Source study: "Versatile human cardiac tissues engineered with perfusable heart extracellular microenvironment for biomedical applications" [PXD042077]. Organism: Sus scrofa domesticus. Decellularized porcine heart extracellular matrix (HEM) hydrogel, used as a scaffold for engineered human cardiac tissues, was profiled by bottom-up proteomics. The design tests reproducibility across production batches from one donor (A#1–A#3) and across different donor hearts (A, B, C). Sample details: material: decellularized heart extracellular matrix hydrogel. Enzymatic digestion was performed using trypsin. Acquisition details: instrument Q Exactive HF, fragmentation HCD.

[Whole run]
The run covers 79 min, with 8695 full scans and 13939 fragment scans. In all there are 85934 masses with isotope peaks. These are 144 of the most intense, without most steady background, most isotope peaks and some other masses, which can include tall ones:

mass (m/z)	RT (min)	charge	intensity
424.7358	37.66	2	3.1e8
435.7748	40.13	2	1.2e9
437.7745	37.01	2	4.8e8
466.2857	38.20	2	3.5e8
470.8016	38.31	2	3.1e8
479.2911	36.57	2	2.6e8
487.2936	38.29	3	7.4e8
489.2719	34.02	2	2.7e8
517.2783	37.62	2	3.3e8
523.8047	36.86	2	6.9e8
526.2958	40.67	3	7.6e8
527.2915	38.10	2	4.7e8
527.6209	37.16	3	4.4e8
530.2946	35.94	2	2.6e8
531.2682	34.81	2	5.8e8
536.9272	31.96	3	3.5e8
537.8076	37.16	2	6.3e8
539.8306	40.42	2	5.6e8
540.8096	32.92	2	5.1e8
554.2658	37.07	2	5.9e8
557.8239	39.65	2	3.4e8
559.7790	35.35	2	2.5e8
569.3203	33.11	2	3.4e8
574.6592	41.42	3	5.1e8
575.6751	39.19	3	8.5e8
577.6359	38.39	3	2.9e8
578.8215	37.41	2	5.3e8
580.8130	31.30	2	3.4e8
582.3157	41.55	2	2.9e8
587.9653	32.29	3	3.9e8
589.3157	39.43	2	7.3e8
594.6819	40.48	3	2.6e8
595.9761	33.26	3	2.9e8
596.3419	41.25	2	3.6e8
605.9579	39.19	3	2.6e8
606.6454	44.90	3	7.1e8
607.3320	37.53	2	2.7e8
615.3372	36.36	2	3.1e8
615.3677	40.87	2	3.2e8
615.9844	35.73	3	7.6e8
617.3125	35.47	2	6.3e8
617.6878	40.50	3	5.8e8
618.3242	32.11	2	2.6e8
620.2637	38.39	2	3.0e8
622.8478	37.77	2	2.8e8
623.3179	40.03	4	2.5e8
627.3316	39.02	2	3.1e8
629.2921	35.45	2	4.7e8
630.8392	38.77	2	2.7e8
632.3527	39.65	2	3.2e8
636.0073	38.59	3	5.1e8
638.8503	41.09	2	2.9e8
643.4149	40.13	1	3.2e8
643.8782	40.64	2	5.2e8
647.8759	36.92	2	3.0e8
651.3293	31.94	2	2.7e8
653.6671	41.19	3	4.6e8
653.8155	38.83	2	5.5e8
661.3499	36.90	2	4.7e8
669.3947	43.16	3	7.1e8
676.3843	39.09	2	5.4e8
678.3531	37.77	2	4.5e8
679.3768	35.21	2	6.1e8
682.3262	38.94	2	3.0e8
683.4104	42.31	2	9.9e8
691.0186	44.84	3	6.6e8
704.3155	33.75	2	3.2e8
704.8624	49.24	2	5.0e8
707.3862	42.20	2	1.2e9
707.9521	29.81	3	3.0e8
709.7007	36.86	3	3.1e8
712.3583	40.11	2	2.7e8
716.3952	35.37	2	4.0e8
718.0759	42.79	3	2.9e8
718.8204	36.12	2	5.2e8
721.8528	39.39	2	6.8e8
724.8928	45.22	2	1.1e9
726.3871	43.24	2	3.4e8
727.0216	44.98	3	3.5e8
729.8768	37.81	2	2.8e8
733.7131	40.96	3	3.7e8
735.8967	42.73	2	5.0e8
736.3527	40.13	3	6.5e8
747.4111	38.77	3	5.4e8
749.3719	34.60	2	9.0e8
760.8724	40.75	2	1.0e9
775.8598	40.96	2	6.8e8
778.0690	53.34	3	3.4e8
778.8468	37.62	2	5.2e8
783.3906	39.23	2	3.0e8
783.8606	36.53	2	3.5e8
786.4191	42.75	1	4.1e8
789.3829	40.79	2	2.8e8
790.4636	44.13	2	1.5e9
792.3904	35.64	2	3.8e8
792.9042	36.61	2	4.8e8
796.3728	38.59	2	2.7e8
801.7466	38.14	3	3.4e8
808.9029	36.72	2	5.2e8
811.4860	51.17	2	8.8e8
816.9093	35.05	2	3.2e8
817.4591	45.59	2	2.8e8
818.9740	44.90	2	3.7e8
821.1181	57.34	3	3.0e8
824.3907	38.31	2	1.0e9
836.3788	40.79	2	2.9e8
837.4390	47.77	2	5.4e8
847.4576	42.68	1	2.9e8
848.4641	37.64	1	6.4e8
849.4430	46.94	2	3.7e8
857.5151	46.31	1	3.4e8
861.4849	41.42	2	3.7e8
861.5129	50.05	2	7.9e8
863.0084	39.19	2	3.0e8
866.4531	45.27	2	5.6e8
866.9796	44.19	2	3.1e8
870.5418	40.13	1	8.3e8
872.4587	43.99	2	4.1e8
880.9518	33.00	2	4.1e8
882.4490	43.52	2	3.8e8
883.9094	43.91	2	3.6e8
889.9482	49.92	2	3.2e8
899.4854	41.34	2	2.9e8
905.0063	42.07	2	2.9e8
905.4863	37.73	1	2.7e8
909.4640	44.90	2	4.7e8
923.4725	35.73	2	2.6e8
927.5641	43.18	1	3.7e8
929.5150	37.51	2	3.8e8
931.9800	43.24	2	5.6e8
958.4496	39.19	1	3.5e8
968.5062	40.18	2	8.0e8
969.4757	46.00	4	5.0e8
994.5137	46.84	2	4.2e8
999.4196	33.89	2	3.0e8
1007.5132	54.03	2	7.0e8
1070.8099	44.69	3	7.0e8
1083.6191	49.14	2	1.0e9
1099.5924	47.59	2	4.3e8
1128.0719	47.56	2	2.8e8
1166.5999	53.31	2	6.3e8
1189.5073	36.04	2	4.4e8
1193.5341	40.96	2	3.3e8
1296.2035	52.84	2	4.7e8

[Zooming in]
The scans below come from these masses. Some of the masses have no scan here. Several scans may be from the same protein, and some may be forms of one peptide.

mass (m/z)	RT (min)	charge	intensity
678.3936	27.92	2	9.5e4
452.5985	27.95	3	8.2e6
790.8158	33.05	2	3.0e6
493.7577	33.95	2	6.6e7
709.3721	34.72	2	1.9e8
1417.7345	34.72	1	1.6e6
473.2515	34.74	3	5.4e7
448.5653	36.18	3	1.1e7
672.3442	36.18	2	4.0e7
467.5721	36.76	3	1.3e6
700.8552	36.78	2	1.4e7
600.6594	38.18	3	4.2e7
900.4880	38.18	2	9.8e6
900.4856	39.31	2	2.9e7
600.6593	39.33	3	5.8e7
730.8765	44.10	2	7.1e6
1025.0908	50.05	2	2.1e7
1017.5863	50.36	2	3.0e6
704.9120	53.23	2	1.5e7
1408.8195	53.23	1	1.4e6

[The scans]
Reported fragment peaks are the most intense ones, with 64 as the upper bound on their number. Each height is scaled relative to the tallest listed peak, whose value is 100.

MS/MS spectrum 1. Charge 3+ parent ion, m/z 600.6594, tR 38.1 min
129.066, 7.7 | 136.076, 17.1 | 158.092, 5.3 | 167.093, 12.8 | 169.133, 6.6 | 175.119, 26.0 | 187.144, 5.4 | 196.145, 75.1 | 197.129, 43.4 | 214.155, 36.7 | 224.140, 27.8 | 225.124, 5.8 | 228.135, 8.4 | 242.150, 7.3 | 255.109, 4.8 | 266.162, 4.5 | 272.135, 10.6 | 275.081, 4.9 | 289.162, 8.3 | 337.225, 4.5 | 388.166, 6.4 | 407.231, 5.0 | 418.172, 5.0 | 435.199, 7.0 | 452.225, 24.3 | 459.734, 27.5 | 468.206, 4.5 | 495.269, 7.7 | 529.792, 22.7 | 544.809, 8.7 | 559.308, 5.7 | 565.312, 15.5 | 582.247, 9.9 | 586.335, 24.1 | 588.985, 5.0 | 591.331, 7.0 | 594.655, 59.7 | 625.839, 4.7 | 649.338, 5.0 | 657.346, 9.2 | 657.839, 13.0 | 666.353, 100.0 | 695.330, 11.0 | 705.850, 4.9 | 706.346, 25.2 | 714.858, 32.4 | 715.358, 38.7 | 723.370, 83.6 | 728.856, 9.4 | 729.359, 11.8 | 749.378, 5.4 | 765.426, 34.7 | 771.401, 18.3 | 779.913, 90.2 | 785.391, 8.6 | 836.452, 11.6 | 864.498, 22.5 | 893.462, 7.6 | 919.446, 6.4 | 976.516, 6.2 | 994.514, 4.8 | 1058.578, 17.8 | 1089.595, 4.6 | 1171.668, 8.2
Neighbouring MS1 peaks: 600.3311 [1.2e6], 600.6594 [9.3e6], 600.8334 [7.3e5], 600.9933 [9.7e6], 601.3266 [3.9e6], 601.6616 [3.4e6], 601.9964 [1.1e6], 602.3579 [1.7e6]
Labelled peaks: imm Y = 136.076, y(1)-NH3 = 158.092, y(1) = 175.119, a(2) = 214.155, b(2)-H2O = 224.140, b(2)-NH3 = 225.124, int LN = 228.135, b(2) = 242.150, y(2)-NH3 = 272.135, int NC(cam) = 275.081, y(2) = 289.162, b(3)-H2O = 337.225, int LNC(cam) = 388.166, y(3)-NH3 = 435.199, y(3) = 452.225, b(7)-H2O 2+ = 459.734, int C(cam)LH(cam) = 468.206, y(8) 2+ = 529.792, y(4) = 565.312, int NC(cam)LH(cam) = 582.247, y(9) 2+ = 586.335, precursor-H2O 3+ = 594.655, y(5)-NH3 = 649.338, y(10)-H2O 2+ = 657.346, y(10)-NH3 2+ = 657.839, y(5) = 666.353, y(11)-NH3 2+ = 714.858, y(11)-NH3 2+ iso1 = 715.358, y(11) 2+ = 723.370, y(6) = 765.426, y(12)-NH3 2+ = 771.401, y(12) 2+ = 779.913, y(13) 2+ = 836.452, y(7) = 864.498, b(7)-NH3 = 919.446, y(8) = 1058.578, y(9) = 1171.668
Sequence: QLLNC(cam)LH(cam)VVTLYNR
Chance of being right: 0.90
Protein: Alpha-1,4 glucan phosphorylase (A0A4X1V5I1)

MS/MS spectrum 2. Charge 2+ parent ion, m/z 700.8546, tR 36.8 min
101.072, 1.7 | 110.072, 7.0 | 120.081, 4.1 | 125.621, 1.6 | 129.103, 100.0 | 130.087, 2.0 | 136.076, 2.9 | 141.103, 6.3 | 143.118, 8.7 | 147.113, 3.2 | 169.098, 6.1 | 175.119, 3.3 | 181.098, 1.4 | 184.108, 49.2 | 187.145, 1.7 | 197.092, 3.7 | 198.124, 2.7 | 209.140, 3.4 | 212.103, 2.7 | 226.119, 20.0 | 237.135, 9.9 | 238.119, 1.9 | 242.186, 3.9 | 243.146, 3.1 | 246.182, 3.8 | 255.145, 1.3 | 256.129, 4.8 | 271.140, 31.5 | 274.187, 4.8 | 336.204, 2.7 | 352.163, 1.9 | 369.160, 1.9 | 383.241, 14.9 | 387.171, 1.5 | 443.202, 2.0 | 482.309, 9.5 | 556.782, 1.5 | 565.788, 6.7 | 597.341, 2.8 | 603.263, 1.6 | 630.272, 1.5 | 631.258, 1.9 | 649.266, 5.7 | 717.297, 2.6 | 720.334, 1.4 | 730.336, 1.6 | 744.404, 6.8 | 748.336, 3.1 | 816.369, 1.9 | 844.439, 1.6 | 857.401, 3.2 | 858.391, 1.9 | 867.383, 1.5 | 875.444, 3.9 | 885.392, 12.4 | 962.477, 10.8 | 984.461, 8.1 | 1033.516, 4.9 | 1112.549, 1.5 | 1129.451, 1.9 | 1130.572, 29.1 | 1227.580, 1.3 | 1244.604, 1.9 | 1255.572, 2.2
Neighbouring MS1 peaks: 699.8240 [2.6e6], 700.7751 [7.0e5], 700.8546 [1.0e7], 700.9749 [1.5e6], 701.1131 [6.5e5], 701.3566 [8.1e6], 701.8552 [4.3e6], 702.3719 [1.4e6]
Labelled peaks: imm H = 110.072, imm F = 120.081, a(1) = 129.103, y(1)-NH3 = 130.087, int PA-CO = 141.103, y(1) = 147.113, int PA = 169.098, int NP-CO = 184.108, int VH-CO = 209.140, int NP = 212.103, int VH = 237.135, int PAS-H2O = 238.119, a(2) = 243.146, y(2) = 246.182, int PAS = 256.129, b(2) = 271.140, int VHV = 336.204, int DVH = 352.163, y(3) = 383.241, int PASM = 387.171, y(4) = 482.309, y(10)-H2O 2+ = 556.782, y(10) 2+ = 565.788, y(5) = 597.341, int PASMFD = 649.266, y(6) = 744.404, y(7) = 875.444, y(8) = 962.477, y(9) = 1033.516, y(10)-H2O = 1112.549, y(10) = 1130.572, y(11)-NH3 = 1227.580, y(11) = 1244.604
Sequence: (cam)-VNPASMFDVHVK
Chance of being right: 0.90
Protein: Alpha-1,4 glucan phosphorylase (A0A4X1V5I1)

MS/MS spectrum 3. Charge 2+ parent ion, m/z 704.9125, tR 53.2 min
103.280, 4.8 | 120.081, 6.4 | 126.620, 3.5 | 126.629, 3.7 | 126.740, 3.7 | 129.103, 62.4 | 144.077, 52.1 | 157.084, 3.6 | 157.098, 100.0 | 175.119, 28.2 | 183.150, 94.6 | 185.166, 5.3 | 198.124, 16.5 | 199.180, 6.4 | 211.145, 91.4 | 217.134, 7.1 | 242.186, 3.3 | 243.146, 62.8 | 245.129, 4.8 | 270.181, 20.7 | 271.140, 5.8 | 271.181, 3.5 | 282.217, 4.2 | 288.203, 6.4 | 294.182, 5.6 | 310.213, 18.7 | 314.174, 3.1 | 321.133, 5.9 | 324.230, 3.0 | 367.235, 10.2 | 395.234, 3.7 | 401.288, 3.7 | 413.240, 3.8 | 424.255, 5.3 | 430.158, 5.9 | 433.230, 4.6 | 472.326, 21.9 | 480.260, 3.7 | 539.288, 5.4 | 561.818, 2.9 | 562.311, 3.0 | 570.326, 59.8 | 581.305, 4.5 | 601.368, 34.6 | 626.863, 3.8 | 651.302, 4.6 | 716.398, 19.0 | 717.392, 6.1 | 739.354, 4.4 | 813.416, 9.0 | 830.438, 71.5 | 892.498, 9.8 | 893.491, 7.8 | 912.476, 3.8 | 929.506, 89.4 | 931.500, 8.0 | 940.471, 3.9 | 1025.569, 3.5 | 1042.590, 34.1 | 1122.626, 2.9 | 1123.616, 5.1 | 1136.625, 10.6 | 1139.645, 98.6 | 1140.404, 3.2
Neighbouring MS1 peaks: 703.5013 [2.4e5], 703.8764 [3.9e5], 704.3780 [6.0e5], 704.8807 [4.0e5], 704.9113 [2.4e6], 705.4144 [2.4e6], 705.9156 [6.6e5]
Labelled peaks: a(1) = 129.103, b(1) = 157.098, y(1) = 175.119, int LP-CO = 183.150, int LP = 211.145, a(2) = 242.186, b(2) = 270.181, y(2) = 288.203, int PLV = 310.213, int EAL = 314.174, int LPL = 324.230, b(3) = 367.235, y(3) = 401.288, int PLVN = 424.255, int NDEA = 430.158, y(4) = 472.326, y(10)-NH3 2+ = 561.818, y(10) 2+ = 570.326, y(5) = 601.368, y(11) 2+ = 626.863, y(6) = 716.398, y(7)-NH3 = 813.416, y(7) = 830.438, y(8)-NH3 = 912.476, y(8) = 929.506, y(9)-NH3 = 1025.569, y(9) = 1042.590, y(10)-NH3 = 1122.626, y(10) = 1139.645
Sequence: (carb)-LLPLVNDEALIR
Chance of being right: 0.85
Protein: Alpha-1,4 glucan phosphorylase (A0A4X1V5I1)

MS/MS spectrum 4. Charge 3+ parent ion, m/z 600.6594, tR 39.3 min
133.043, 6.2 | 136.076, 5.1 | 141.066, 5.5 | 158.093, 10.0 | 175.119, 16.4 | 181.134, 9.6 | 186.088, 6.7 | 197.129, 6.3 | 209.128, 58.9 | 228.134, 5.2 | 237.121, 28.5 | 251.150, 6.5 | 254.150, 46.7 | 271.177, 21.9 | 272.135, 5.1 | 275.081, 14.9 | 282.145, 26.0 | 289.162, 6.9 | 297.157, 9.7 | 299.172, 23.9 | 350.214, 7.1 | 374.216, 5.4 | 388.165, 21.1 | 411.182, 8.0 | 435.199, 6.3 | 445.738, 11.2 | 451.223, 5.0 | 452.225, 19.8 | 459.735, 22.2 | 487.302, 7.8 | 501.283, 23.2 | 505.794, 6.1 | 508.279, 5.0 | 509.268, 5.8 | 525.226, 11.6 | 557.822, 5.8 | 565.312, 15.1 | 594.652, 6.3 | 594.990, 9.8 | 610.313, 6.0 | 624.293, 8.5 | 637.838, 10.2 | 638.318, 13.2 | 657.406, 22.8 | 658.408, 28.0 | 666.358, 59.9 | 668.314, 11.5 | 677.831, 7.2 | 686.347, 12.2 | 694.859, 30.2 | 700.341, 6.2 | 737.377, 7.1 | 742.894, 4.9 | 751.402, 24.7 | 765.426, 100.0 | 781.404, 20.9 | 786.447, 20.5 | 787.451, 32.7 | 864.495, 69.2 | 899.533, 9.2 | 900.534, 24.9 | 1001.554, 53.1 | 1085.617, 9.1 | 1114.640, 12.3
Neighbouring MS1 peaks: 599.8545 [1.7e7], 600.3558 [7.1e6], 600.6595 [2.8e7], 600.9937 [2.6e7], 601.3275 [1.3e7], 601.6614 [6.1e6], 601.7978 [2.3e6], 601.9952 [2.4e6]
The same precursor as scan 1. A modification may sit on another residue here, which would move the fragments between the two sites. Shared peaks include scan 1's y(1), y(2), y(3), y(4), y(5), y(6) and y(7).
Labelled peaks: imm C(cam) = 133.043, imm Y = 136.076, a(1) = 158.093, y(1) = 175.119, b(1) = 186.088, int LN = 228.134, int LH = 251.150, a(2) = 271.177, y(2)-NH3 = 272.135, int NC(cam) = 275.081, b(2)-NH3 = 282.145, y(2) = 289.162, b(2) = 299.172, int LNC(cam) = 388.165, int C(cam)LH = 411.182, y(3)-NH3 = 435.199, y(3) = 452.225, b(7)-H2O 2+ = 459.735, y(8) 2+ = 501.283, b(4)-NH3 = 509.268, int NC(cam)LH = 525.226, y(9) 2+ = 557.822, y(4) = 565.312, precursor-H2O 3+ = 594.652, precursor-H2O 3+ iso1 = 594.990, y(10) 2+ = 637.838, y(5) = 666.358, b(5)-H2O = 668.314, y(11)-NH3 2+ = 686.347, y(11) 2+ = 694.859, y(12)-NH3 2+ = 742.894, y(12) 2+ = 751.402, y(6) = 765.426, b(6)-H2O = 781.404, y(7) = 864.495, y(8) = 1001.554, y(9) = 1114.640
Sequence: (cam)-QLLNC(cam)LHVVTLYNR
Chance of being right: 0.85
Protein: Alpha-1,4 glucan phosphorylase (A0A4X1V5I1)

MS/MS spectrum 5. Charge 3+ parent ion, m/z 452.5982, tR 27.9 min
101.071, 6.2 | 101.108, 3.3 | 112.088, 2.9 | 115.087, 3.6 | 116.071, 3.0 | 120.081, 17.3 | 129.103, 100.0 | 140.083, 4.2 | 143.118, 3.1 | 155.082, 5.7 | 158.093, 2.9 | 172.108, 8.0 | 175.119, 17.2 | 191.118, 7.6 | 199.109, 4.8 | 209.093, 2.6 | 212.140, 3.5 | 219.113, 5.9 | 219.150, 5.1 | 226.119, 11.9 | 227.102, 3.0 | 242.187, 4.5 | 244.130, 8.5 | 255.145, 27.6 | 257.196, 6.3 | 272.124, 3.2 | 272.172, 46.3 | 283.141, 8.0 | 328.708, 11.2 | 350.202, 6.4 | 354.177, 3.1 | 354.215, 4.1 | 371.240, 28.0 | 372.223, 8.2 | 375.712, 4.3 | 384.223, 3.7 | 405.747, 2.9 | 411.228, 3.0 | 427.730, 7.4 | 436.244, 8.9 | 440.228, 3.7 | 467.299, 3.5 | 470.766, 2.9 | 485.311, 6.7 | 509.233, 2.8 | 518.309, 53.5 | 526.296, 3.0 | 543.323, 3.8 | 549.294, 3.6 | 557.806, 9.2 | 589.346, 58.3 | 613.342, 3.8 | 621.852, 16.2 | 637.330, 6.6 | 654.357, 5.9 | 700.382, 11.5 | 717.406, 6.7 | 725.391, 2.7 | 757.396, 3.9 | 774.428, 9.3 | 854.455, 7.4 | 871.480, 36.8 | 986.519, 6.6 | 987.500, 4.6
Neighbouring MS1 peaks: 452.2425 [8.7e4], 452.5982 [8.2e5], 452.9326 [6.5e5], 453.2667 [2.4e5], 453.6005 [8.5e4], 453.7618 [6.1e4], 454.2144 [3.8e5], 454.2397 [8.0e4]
Labelled peaks: imm Q = 101.071, imm K = 101.108, imm R-NH3 = 112.088, imm F = 120.081, int PG = 155.082, y(1)-NH3 = 158.093, y(1) = 175.119, int AF-CO = 191.118, int AF = 219.113, b(2) = 242.187, int KD = 244.130, y(2)-NH3 = 255.145, int KK = 257.196, y(2) = 272.172, int PGQ = 283.141, int PGQA = 354.177, y(3)-NH3 = 354.215, y(3) = 371.240, int KKD = 372.223, b(7)-NH3 2+ = 375.712, b(7) 2+ = 384.223, b(8)-NH3 2+ = 411.228, y(8)-NH3 2+ = 427.730, y(8) 2+ = 436.244, b(4)-H2O = 467.299, b(4) = 485.311, y(4) = 518.309, y(10)-NH3 2+ = 549.294, y(10) 2+ = 557.806, y(5) = 589.346, y(11)-NH3 2+ = 613.342, y(11) 2+ = 621.852, y(6)-NH3 = 700.382, y(6) = 717.406, y(7)-NH3 = 757.396, y(7) = 774.428, y(8)-NH3 = 854.455, y(8) = 871.480
Sequence: IKKDPGQAFVPR
Chance of being right: 0.99
Protein: Alpha-1,4 glucan phosphorylase (A0A4X1V5I1)

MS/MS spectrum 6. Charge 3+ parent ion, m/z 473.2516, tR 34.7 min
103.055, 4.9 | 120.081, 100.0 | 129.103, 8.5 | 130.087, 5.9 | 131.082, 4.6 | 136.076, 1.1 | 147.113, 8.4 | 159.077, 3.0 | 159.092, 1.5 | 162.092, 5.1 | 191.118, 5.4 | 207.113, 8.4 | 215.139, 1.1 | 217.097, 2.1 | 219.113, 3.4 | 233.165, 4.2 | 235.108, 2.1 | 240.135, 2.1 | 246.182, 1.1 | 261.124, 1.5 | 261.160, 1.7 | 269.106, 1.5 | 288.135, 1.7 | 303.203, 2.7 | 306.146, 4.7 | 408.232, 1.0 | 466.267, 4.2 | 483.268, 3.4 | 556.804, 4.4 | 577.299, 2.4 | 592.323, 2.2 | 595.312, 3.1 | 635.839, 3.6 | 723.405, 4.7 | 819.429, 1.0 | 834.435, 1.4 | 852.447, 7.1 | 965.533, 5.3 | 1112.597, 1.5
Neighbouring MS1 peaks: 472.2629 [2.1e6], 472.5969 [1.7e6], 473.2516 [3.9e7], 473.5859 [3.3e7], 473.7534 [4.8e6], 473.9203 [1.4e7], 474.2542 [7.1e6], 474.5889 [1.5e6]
Labelled peaks: imm F = 120.081, y(1)-H2O = 129.103, y(1)-NH3 = 130.087, int SA-CO = 131.082, imm Y = 136.076, y(1) = 147.113, int SA = 159.077, int AF-CO = 191.118, a(2) = 207.113, b(2)-H2O = 217.097, int AF = 219.113, int FL-CO = 233.165, b(2) = 235.108, y(2) = 246.182, int FL = 261.160, b(3)-H2O = 288.135, y(3) = 303.203, b(3) = 306.146, y(4) = 466.267, y(8) 2+ = 483.268, y(9) 2+ = 556.804, y(5)-H2O = 577.299, y(10) 2+ = 592.323, y(5) = 595.312, y(11) 2+ = 635.839, y(6) = 723.405, y(7)-H2O = 834.435, y(7) = 852.447, y(8) = 965.533, y(9) = 1112.597
Sequence: FSAFLEKEYGVK
Chance of being right: 0.99
Protein: Alpha-1,4 glucan phosphorylase (A0A4X1V5I1)

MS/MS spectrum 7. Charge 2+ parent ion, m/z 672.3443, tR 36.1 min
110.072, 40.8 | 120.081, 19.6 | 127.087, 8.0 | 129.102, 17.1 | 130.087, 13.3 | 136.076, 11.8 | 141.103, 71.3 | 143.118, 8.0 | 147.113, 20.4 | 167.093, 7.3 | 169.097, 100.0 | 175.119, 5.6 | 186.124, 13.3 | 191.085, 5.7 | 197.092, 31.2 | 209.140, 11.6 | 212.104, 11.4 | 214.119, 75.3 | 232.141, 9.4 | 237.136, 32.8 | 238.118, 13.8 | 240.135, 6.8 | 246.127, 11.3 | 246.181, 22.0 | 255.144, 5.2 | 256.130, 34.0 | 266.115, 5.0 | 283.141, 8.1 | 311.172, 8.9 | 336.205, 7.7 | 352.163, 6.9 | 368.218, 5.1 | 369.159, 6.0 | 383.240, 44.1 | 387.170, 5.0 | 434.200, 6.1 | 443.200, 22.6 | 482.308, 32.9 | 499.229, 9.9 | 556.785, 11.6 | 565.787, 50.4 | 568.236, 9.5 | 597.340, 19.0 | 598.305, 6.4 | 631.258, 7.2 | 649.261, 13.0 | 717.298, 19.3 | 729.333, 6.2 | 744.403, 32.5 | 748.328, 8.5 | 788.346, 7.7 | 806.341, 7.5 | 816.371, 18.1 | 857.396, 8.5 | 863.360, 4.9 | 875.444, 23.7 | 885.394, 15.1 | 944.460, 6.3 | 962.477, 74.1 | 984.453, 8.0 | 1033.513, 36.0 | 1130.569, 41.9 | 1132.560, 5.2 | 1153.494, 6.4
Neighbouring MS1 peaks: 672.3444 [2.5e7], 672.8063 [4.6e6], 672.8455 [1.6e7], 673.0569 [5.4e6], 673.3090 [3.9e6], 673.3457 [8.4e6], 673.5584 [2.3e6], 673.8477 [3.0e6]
Relative to scan 2, the neutral mass is about 57.02 Da lighter. Shared peaks include scan 2's y(4), y(5), y(6), y(7), y(8), y(9), y(10) and y(10) 2+. Shifted by that mass: that scan's b(2) to 214.119.
Labelled peaks: imm H = 110.072, imm F = 120.081, y(1)-H2O = 129.102, y(1)-NH3 = 130.087, int PA-CO = 141.103, y(1) = 147.113, int PA = 169.097, a(2) = 186.124, b(2)-NH3 = 197.092, int VH-CO = 209.140, int NP = 212.104, b(2) = 214.119, int VH = 237.136, int PAS-H2O = 238.118, y(2) = 246.181, int PAS = 256.130, int NPA = 283.141, b(3) = 311.172, int VHV = 336.205, int DVH = 352.163, y(3) = 383.240, int PASM = 387.170, y(4) = 482.308, int FDVH = 499.229, y(10)-H2O 2+ = 556.785, y(10) 2+ = 565.787, y(5) = 597.340, int PASMFD = 649.261, b(7)-H2O = 729.333, y(6) = 744.403, y(7) = 875.444, y(8)-H2O = 944.460, y(8) = 962.477, y(9) = 1033.513, y(10) = 1130.569
Sequence: VNPASMFDVHVK
Chance of being right: 0.99
Protein: Alpha-1,4 glucan phosphorylase (A0A4X1V5I1)

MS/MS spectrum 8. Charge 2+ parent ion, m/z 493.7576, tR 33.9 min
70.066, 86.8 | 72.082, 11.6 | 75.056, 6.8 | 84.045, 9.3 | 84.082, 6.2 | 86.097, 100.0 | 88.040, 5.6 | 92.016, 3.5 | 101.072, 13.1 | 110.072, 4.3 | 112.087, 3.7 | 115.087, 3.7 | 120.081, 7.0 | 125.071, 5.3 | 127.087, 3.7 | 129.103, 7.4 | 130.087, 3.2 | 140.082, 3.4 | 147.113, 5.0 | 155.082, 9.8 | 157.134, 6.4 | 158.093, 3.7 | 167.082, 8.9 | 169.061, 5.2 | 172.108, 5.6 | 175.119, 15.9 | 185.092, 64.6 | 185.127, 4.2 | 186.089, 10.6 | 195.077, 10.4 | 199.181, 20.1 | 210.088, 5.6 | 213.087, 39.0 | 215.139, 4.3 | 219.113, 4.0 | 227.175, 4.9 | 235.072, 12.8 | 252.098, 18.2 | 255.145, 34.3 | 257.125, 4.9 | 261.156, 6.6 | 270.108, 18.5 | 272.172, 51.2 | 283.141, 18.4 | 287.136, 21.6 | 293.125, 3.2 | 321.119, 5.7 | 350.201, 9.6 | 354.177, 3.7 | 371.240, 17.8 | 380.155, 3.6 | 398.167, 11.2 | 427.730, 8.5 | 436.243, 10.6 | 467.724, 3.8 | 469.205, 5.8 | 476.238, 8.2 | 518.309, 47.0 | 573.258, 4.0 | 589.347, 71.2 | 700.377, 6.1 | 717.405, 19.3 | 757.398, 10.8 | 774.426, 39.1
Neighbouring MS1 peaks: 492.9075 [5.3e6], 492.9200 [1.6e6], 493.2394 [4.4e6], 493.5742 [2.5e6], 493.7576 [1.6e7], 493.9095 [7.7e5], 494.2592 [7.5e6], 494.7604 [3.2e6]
Compared with scan 5, the neutral mass is about 369.27 Da lighter. Recurring here: that scan's y(1), y(2), y(3), y(4), y(5), y(6), y(7) and y(8) 2+.
Labelled peaks: imm P = 70.066, imm V = 72.082, imm Q-NH3 = 84.045, a(1) = 88.040, imm Q = 101.072, imm R-NH3 = 112.087, imm F = 120.081, int PG-CO = 127.087, int PG = 155.082, y(1)-NH3 = 158.093, y(1) = 175.119, a(2) = 185.092, int GQ = 186.089, b(2)-H2O = 195.077, b(2) = 213.087, int AF = 219.113, b(3)-H2O = 252.098, y(2)-NH3 = 255.145, int GQA = 257.125, b(3) = 270.108, y(2) = 272.172, int PGQ = 283.141, int PGQA = 354.177, y(3) = 371.240, b(4)-H2O = 380.155, b(4) = 398.167, y(8)-NH3 2+ = 427.730, y(8) 2+ = 436.243, b(5) = 469.205, y(4) = 518.309, y(5) = 589.347, y(6)-NH3 = 700.377, y(6) = 717.405, y(7)-NH3 = 757.398, y(7) = 774.426
Sequence: DPGQAFVPR
Chance of being right: 0.99
Protein: Alpha-1,4 glucan phosphorylase (A0A4X1V5I1)

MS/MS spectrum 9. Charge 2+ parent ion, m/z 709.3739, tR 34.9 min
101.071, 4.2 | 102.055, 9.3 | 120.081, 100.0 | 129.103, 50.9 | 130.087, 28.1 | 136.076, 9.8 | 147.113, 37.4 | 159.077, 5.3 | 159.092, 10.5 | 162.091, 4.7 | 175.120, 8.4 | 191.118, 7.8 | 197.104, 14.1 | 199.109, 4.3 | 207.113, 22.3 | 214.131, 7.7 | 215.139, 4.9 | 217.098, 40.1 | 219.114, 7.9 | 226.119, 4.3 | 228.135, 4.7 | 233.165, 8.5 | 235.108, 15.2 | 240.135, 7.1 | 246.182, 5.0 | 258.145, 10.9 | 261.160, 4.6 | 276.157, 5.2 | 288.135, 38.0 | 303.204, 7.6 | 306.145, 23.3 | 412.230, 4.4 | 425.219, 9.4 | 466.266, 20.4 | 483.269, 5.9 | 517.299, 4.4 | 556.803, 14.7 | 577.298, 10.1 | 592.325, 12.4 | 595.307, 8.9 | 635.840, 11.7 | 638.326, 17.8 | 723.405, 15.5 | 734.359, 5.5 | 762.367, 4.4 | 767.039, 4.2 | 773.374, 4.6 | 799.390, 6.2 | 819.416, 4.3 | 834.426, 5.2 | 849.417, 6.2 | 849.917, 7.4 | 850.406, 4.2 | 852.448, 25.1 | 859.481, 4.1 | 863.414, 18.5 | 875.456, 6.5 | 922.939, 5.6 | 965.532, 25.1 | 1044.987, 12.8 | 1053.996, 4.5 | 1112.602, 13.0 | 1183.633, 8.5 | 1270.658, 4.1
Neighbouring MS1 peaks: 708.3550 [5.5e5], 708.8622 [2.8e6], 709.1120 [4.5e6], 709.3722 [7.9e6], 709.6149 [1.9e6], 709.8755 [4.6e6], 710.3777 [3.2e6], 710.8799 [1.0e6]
Same neutral mass as scan 6, at another charge and at about the same time. Recurring here: that scan's y(6), y(7), y(8), y(8) 2+, y(9), y(9) 2+, y(10) 2+ and y(11) 2+.
Labelled peaks: imm E = 102.055, imm F = 120.081, y(1)-H2O = 129.103, y(1)-NH3 = 130.087, imm Y = 136.076, y(1) = 147.113, int SA = 159.077, int AF-CO = 191.118, a(2) = 207.113, b(2)-H2O = 217.098, int AF = 219.114, int FL-CO = 233.165, b(2) = 235.108, int EK-H2O = 240.135, y(2) = 246.182, int EK = 258.145, int FL = 261.160, b(3)-H2O = 288.135, y(3) = 303.204, b(3) = 306.145, y(4) = 466.266, y(8) 2+ = 483.269, y(9) 2+ = 556.803, y(5)-H2O = 577.298, y(10) 2+ = 592.325, y(5) = 595.307, y(11) 2+ = 635.840, y(6) = 723.405, y(7) = 852.448, y(8) = 965.532, y(9) = 1112.602, y(10) = 1183.633, y(11) = 1270.658
Sequence: FSAFLEKEYGVK
Chance of being right: 0.99
Protein: Alpha-1,4 glucan phosphorylase (A0A4X1V5I1)

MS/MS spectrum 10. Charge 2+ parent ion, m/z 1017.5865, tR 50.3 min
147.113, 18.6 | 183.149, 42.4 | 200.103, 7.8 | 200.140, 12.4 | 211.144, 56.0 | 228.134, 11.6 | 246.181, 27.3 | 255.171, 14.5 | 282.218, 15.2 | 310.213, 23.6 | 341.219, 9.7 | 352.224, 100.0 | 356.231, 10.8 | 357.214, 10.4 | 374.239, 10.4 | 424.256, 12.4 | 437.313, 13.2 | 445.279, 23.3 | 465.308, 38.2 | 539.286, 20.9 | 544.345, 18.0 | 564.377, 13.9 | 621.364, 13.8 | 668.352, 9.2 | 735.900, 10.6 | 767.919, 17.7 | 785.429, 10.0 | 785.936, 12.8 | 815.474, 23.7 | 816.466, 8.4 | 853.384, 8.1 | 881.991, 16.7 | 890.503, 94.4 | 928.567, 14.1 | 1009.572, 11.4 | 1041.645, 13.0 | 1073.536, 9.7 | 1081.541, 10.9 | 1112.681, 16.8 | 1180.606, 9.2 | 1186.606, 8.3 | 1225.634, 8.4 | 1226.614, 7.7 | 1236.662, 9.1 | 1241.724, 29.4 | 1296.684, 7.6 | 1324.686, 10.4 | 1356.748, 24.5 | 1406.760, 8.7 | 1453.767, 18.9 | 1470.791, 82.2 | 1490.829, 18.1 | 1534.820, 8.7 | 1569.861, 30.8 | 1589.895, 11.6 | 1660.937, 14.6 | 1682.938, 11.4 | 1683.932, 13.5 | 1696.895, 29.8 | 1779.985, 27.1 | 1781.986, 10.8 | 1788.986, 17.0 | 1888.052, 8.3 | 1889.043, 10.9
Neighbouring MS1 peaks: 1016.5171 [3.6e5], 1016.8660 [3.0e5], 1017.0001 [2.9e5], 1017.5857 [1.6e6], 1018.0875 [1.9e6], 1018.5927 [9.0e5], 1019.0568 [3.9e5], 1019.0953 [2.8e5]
Labelled peaks: y(1) = 147.113, int LP-CO = 183.149, int AQ = 200.103, int QV-CO = 200.140, int LP = 211.144, int QV = 228.134, y(2) = 246.181, b(2) = 255.171, int PLV = 310.213, b(3) = 352.224, y(3)-H2O = 356.231, y(3)-NH3 = 357.214, y(3) = 374.239, int PLVN = 424.256, a(4) = 437.313, y(4) = 445.279, b(4) = 465.308, int PLVND = 539.286, y(5) = 544.345, b(5) = 564.377, y(11) 2+ = 621.364, y(13) 2+ = 735.900, y(14) 2+ = 785.429, y(14) 2+ iso1 = 785.936, y(7) = 815.474, y(16)-NH3 2+ = 881.991, y(16) 2+ = 890.503, y(8) = 928.567, y(9) = 1041.645, y(10) = 1112.681, y(11) = 1241.724, y(12) = 1356.748, y(13)-NH3 = 1453.767, y(13) = 1470.791, b(13) = 1490.829, y(14) = 1569.861, b(14) = 1589.895, b(15) = 1660.937, y(15) = 1682.938, y(15) iso1 = 1683.932, y(16) = 1779.985, b(16) = 1788.986, b(17) = 1888.052, b(17) iso1 = 1889.043
Sequence: (fo)-LLPLVNDEALIRDVAQVK
Chance of being right: 0.90
Protein: Alpha-1,4 glucan phosphorylase (A0A4X1V5I1)

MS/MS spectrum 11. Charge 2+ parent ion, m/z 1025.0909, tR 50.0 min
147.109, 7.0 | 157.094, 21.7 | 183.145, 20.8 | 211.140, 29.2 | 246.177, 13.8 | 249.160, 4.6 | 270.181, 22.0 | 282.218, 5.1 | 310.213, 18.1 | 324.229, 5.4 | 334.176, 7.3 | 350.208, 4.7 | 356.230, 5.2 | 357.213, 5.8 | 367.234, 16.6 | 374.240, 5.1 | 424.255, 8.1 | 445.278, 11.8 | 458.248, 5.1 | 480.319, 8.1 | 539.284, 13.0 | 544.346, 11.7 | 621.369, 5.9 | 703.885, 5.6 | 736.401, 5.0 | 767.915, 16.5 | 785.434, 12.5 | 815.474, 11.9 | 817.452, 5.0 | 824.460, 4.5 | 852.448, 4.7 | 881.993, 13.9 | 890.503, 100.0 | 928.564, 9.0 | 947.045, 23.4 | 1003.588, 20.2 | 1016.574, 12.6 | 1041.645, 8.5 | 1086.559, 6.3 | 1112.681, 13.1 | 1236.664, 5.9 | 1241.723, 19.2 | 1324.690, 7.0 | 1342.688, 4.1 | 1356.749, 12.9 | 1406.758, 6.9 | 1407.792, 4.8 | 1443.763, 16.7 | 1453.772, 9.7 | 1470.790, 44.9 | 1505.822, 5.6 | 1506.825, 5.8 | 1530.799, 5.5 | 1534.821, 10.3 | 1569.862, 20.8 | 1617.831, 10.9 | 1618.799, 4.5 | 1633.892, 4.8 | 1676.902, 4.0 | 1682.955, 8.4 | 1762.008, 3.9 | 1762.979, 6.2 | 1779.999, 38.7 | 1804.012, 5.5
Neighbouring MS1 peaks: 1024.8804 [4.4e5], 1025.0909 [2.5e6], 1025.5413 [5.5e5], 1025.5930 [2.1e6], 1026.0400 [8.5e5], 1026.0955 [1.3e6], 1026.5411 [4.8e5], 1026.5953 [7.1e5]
Compared with scan 3, the neutral mass is about 640.36 Da heavier. The peaks in common include that scan's b(2) and b(3). Shifted by that mass: scan 3's y(1) to 815.474 (y(7) here), y(2) to 928.564 (y(8) here), y(3) to 1041.645 (y(9) here), y(4) to 1112.681 (y(10) here), y(5) to 1241.723 (y(11) here).
Labelled peaks: b(2) = 270.181, int PLV = 310.213, int LPL = 324.229, y(3)-H2O = 356.230, y(3)-NH3 = 357.213, b(3) = 367.234, y(3) = 374.240, int PLVN = 424.255, y(4) = 445.278, b(4) = 480.319, int PLVND = 539.284, y(5) = 544.346, y(11) 2+ = 621.369, y(14) 2+ = 785.434, y(7) = 815.474, y(16)-NH3 2+ = 881.993, y(16) 2+ = 890.503, y(8) = 928.564, y(17) 2+ = 947.045, precursor-NH3 2+ = 1016.574, y(9) = 1041.645, y(10) = 1112.681, y(11) = 1241.723, y(12) = 1356.749, y(13)-NH3 = 1453.772, y(13) = 1470.790, b(13) = 1505.822, b(13) iso1 = 1506.825, y(14) = 1569.862, y(15) = 1682.955, y(16)-NH3 = 1762.979, y(16) = 1779.999, b(16) = 1804.012
Sequence: (carb)-LLPLVNDEALIRDVAQVK
Chance of being right: 0.90
Protein: Alpha-1,4 glucan phosphorylase (A0A4X1V5I1)

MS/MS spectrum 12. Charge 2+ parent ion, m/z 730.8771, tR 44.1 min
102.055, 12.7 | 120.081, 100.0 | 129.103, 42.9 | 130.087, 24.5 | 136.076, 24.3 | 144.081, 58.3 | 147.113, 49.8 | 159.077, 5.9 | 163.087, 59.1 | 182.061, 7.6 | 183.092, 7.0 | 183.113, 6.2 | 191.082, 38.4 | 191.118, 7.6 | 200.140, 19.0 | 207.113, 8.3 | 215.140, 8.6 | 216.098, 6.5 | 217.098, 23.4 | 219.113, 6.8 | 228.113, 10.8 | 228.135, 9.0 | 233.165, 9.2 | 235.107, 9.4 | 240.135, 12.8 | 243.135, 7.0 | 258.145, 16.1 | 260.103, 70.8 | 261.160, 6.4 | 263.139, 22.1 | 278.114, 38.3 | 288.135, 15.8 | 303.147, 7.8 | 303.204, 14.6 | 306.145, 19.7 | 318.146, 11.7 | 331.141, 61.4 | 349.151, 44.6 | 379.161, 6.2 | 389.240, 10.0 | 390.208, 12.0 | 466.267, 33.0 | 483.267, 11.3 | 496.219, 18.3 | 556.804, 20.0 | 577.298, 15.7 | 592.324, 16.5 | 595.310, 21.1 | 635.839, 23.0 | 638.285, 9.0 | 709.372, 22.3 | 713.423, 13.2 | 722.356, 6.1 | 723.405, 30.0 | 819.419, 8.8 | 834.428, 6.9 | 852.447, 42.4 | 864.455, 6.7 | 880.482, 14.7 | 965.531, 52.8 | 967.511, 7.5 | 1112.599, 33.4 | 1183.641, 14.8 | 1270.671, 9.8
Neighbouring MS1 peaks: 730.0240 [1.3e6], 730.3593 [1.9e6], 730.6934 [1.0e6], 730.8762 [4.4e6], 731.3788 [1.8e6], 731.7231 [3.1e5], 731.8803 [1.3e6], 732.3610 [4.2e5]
Against scan 9, this peptide measures about 43.01 Da heavier. Shared peaks include that scan's y(8), y(8) 2+, y(9), y(9) 2+, y(10), y(10) 2+, y(11) and y(11) 2+. Shifted by that mass: that scan's b(2) to 278.114, b(3) to 349.151.
Labelled peaks: imm E = 102.055, imm F = 120.081, y(1)-H2O = 129.103, y(1)-NH3 = 130.087, imm Y = 136.076, y(1) = 147.113, int SA = 159.077, a(1) = 163.087, b(1) = 191.082, int AF-CO = 191.118, int LE-CO = 215.140, int AF = 219.113, int FL-CO = 233.165, int EK-H2O = 240.135, int LE = 243.135, int EK = 258.145, b(2)-H2O = 260.103, int FL = 261.160, b(2) = 278.114, int SAF-H2O = 288.135, y(3) = 303.204, int SAF = 306.145, b(3)-H2O = 331.141, b(3) = 349.151, y(4) = 466.267, y(8) 2+ = 483.267, b(4) = 496.219, y(9) 2+ = 556.804, y(5)-H2O = 577.298, y(10) 2+ = 592.324, y(5) = 595.310, y(11) 2+ = 635.839, precursor-NH3 2+ = 722.356, y(6) = 723.405, y(7) = 852.447, y(8) = 965.531, y(9) = 1112.599, y(10) = 1183.641, y(11) = 1270.671
Sequence: (carb)-FSAFLEKEYGVK
Chance of being right: 0.90
Protein: Alpha-1,4 glucan phosphorylase (A0A4X1V5I1)

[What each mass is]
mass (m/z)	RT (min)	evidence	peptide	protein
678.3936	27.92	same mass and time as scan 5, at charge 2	IKKDPGQAFVPR	Alpha-1,4 glucan phosphorylase (A0A4X1V5I1)
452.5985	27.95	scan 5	IKKDPGQAFVPR	Alpha-1,4 glucan phosphorylase (A0A4X1V5I1)
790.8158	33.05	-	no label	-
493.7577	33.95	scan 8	DPGQAFVPR	Alpha-1,4 glucan phosphorylase (A0A4X1V5I1)
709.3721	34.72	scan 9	FSAFLEKEYGVK	Alpha-1,4 glucan phosphorylase (A0A4X1V5I1)
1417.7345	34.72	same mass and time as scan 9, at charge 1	FSAFLEKEYGVK	Alpha-1,4 glucan phosphorylase (A0A4X1V5I1)
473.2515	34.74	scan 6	FSAFLEKEYGVK	Alpha-1,4 glucan phosphorylase (A0A4X1V5I1)
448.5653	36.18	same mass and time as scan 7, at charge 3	VNPASMFDVHVK	Alpha-1,4 glucan phosphorylase (A0A4X1V5I1)
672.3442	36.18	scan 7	VNPASMFDVHVK	Alpha-1,4 glucan phosphorylase (A0A4X1V5I1)
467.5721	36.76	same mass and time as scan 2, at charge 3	(cam)-VNPASMFDVHVK	Alpha-1,4 glucan phosphorylase (A0A4X1V5I1)
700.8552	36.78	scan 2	(cam)-VNPASMFDVHVK	Alpha-1,4 glucan phosphorylase (A0A4X1V5I1)
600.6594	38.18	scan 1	QLLNC(cam)LH(cam)VVTLYNR	Alpha-1,4 glucan phosphorylase (A0A4X1V5I1)
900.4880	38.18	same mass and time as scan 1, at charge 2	QLLNC(cam)LH(cam)VVTLYNR	Alpha-1,4 glucan phosphorylase (A0A4X1V5I1)
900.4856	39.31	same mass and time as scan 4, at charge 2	(cam)-QLLNC(cam)LHVVTLYNR	Alpha-1,4 glucan phosphorylase (A0A4X1V5I1)
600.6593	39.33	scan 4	(cam)-QLLNC(cam)LHVVTLYNR	Alpha-1,4 glucan phosphorylase (A0A4X1V5I1)
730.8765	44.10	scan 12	(carb)-FSAFLEKEYGVK	Alpha-1,4 glucan phosphorylase (A0A4X1V5I1)
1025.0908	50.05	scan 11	(carb)-LLPLVNDEALIRDVAQVK	Alpha-1,4 glucan phosphorylase (A0A4X1V5I1)
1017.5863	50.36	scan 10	(fo)-LLPLVNDEALIRDVAQVK	Alpha-1,4 glucan phosphorylase (A0A4X1V5I1)
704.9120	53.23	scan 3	(carb)-LLPLVNDEALIR	Alpha-1,4 glucan phosphorylase (A0A4X1V5I1)
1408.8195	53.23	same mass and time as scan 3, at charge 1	(carb)-LLPLVNDEALIR	Alpha-1,4 glucan phosphorylase (A0A4X1V5I1)

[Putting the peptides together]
- Scans 1, 2, 3, 4, 5, 6, 7, 8, 9, 10, 11 and 12: 7 peptides of Alpha-1,4 glucan phosphorylase (A0A4X1V5I1). These scans cover residues 522-539, 546-569 and 577-602 of its 843 residues.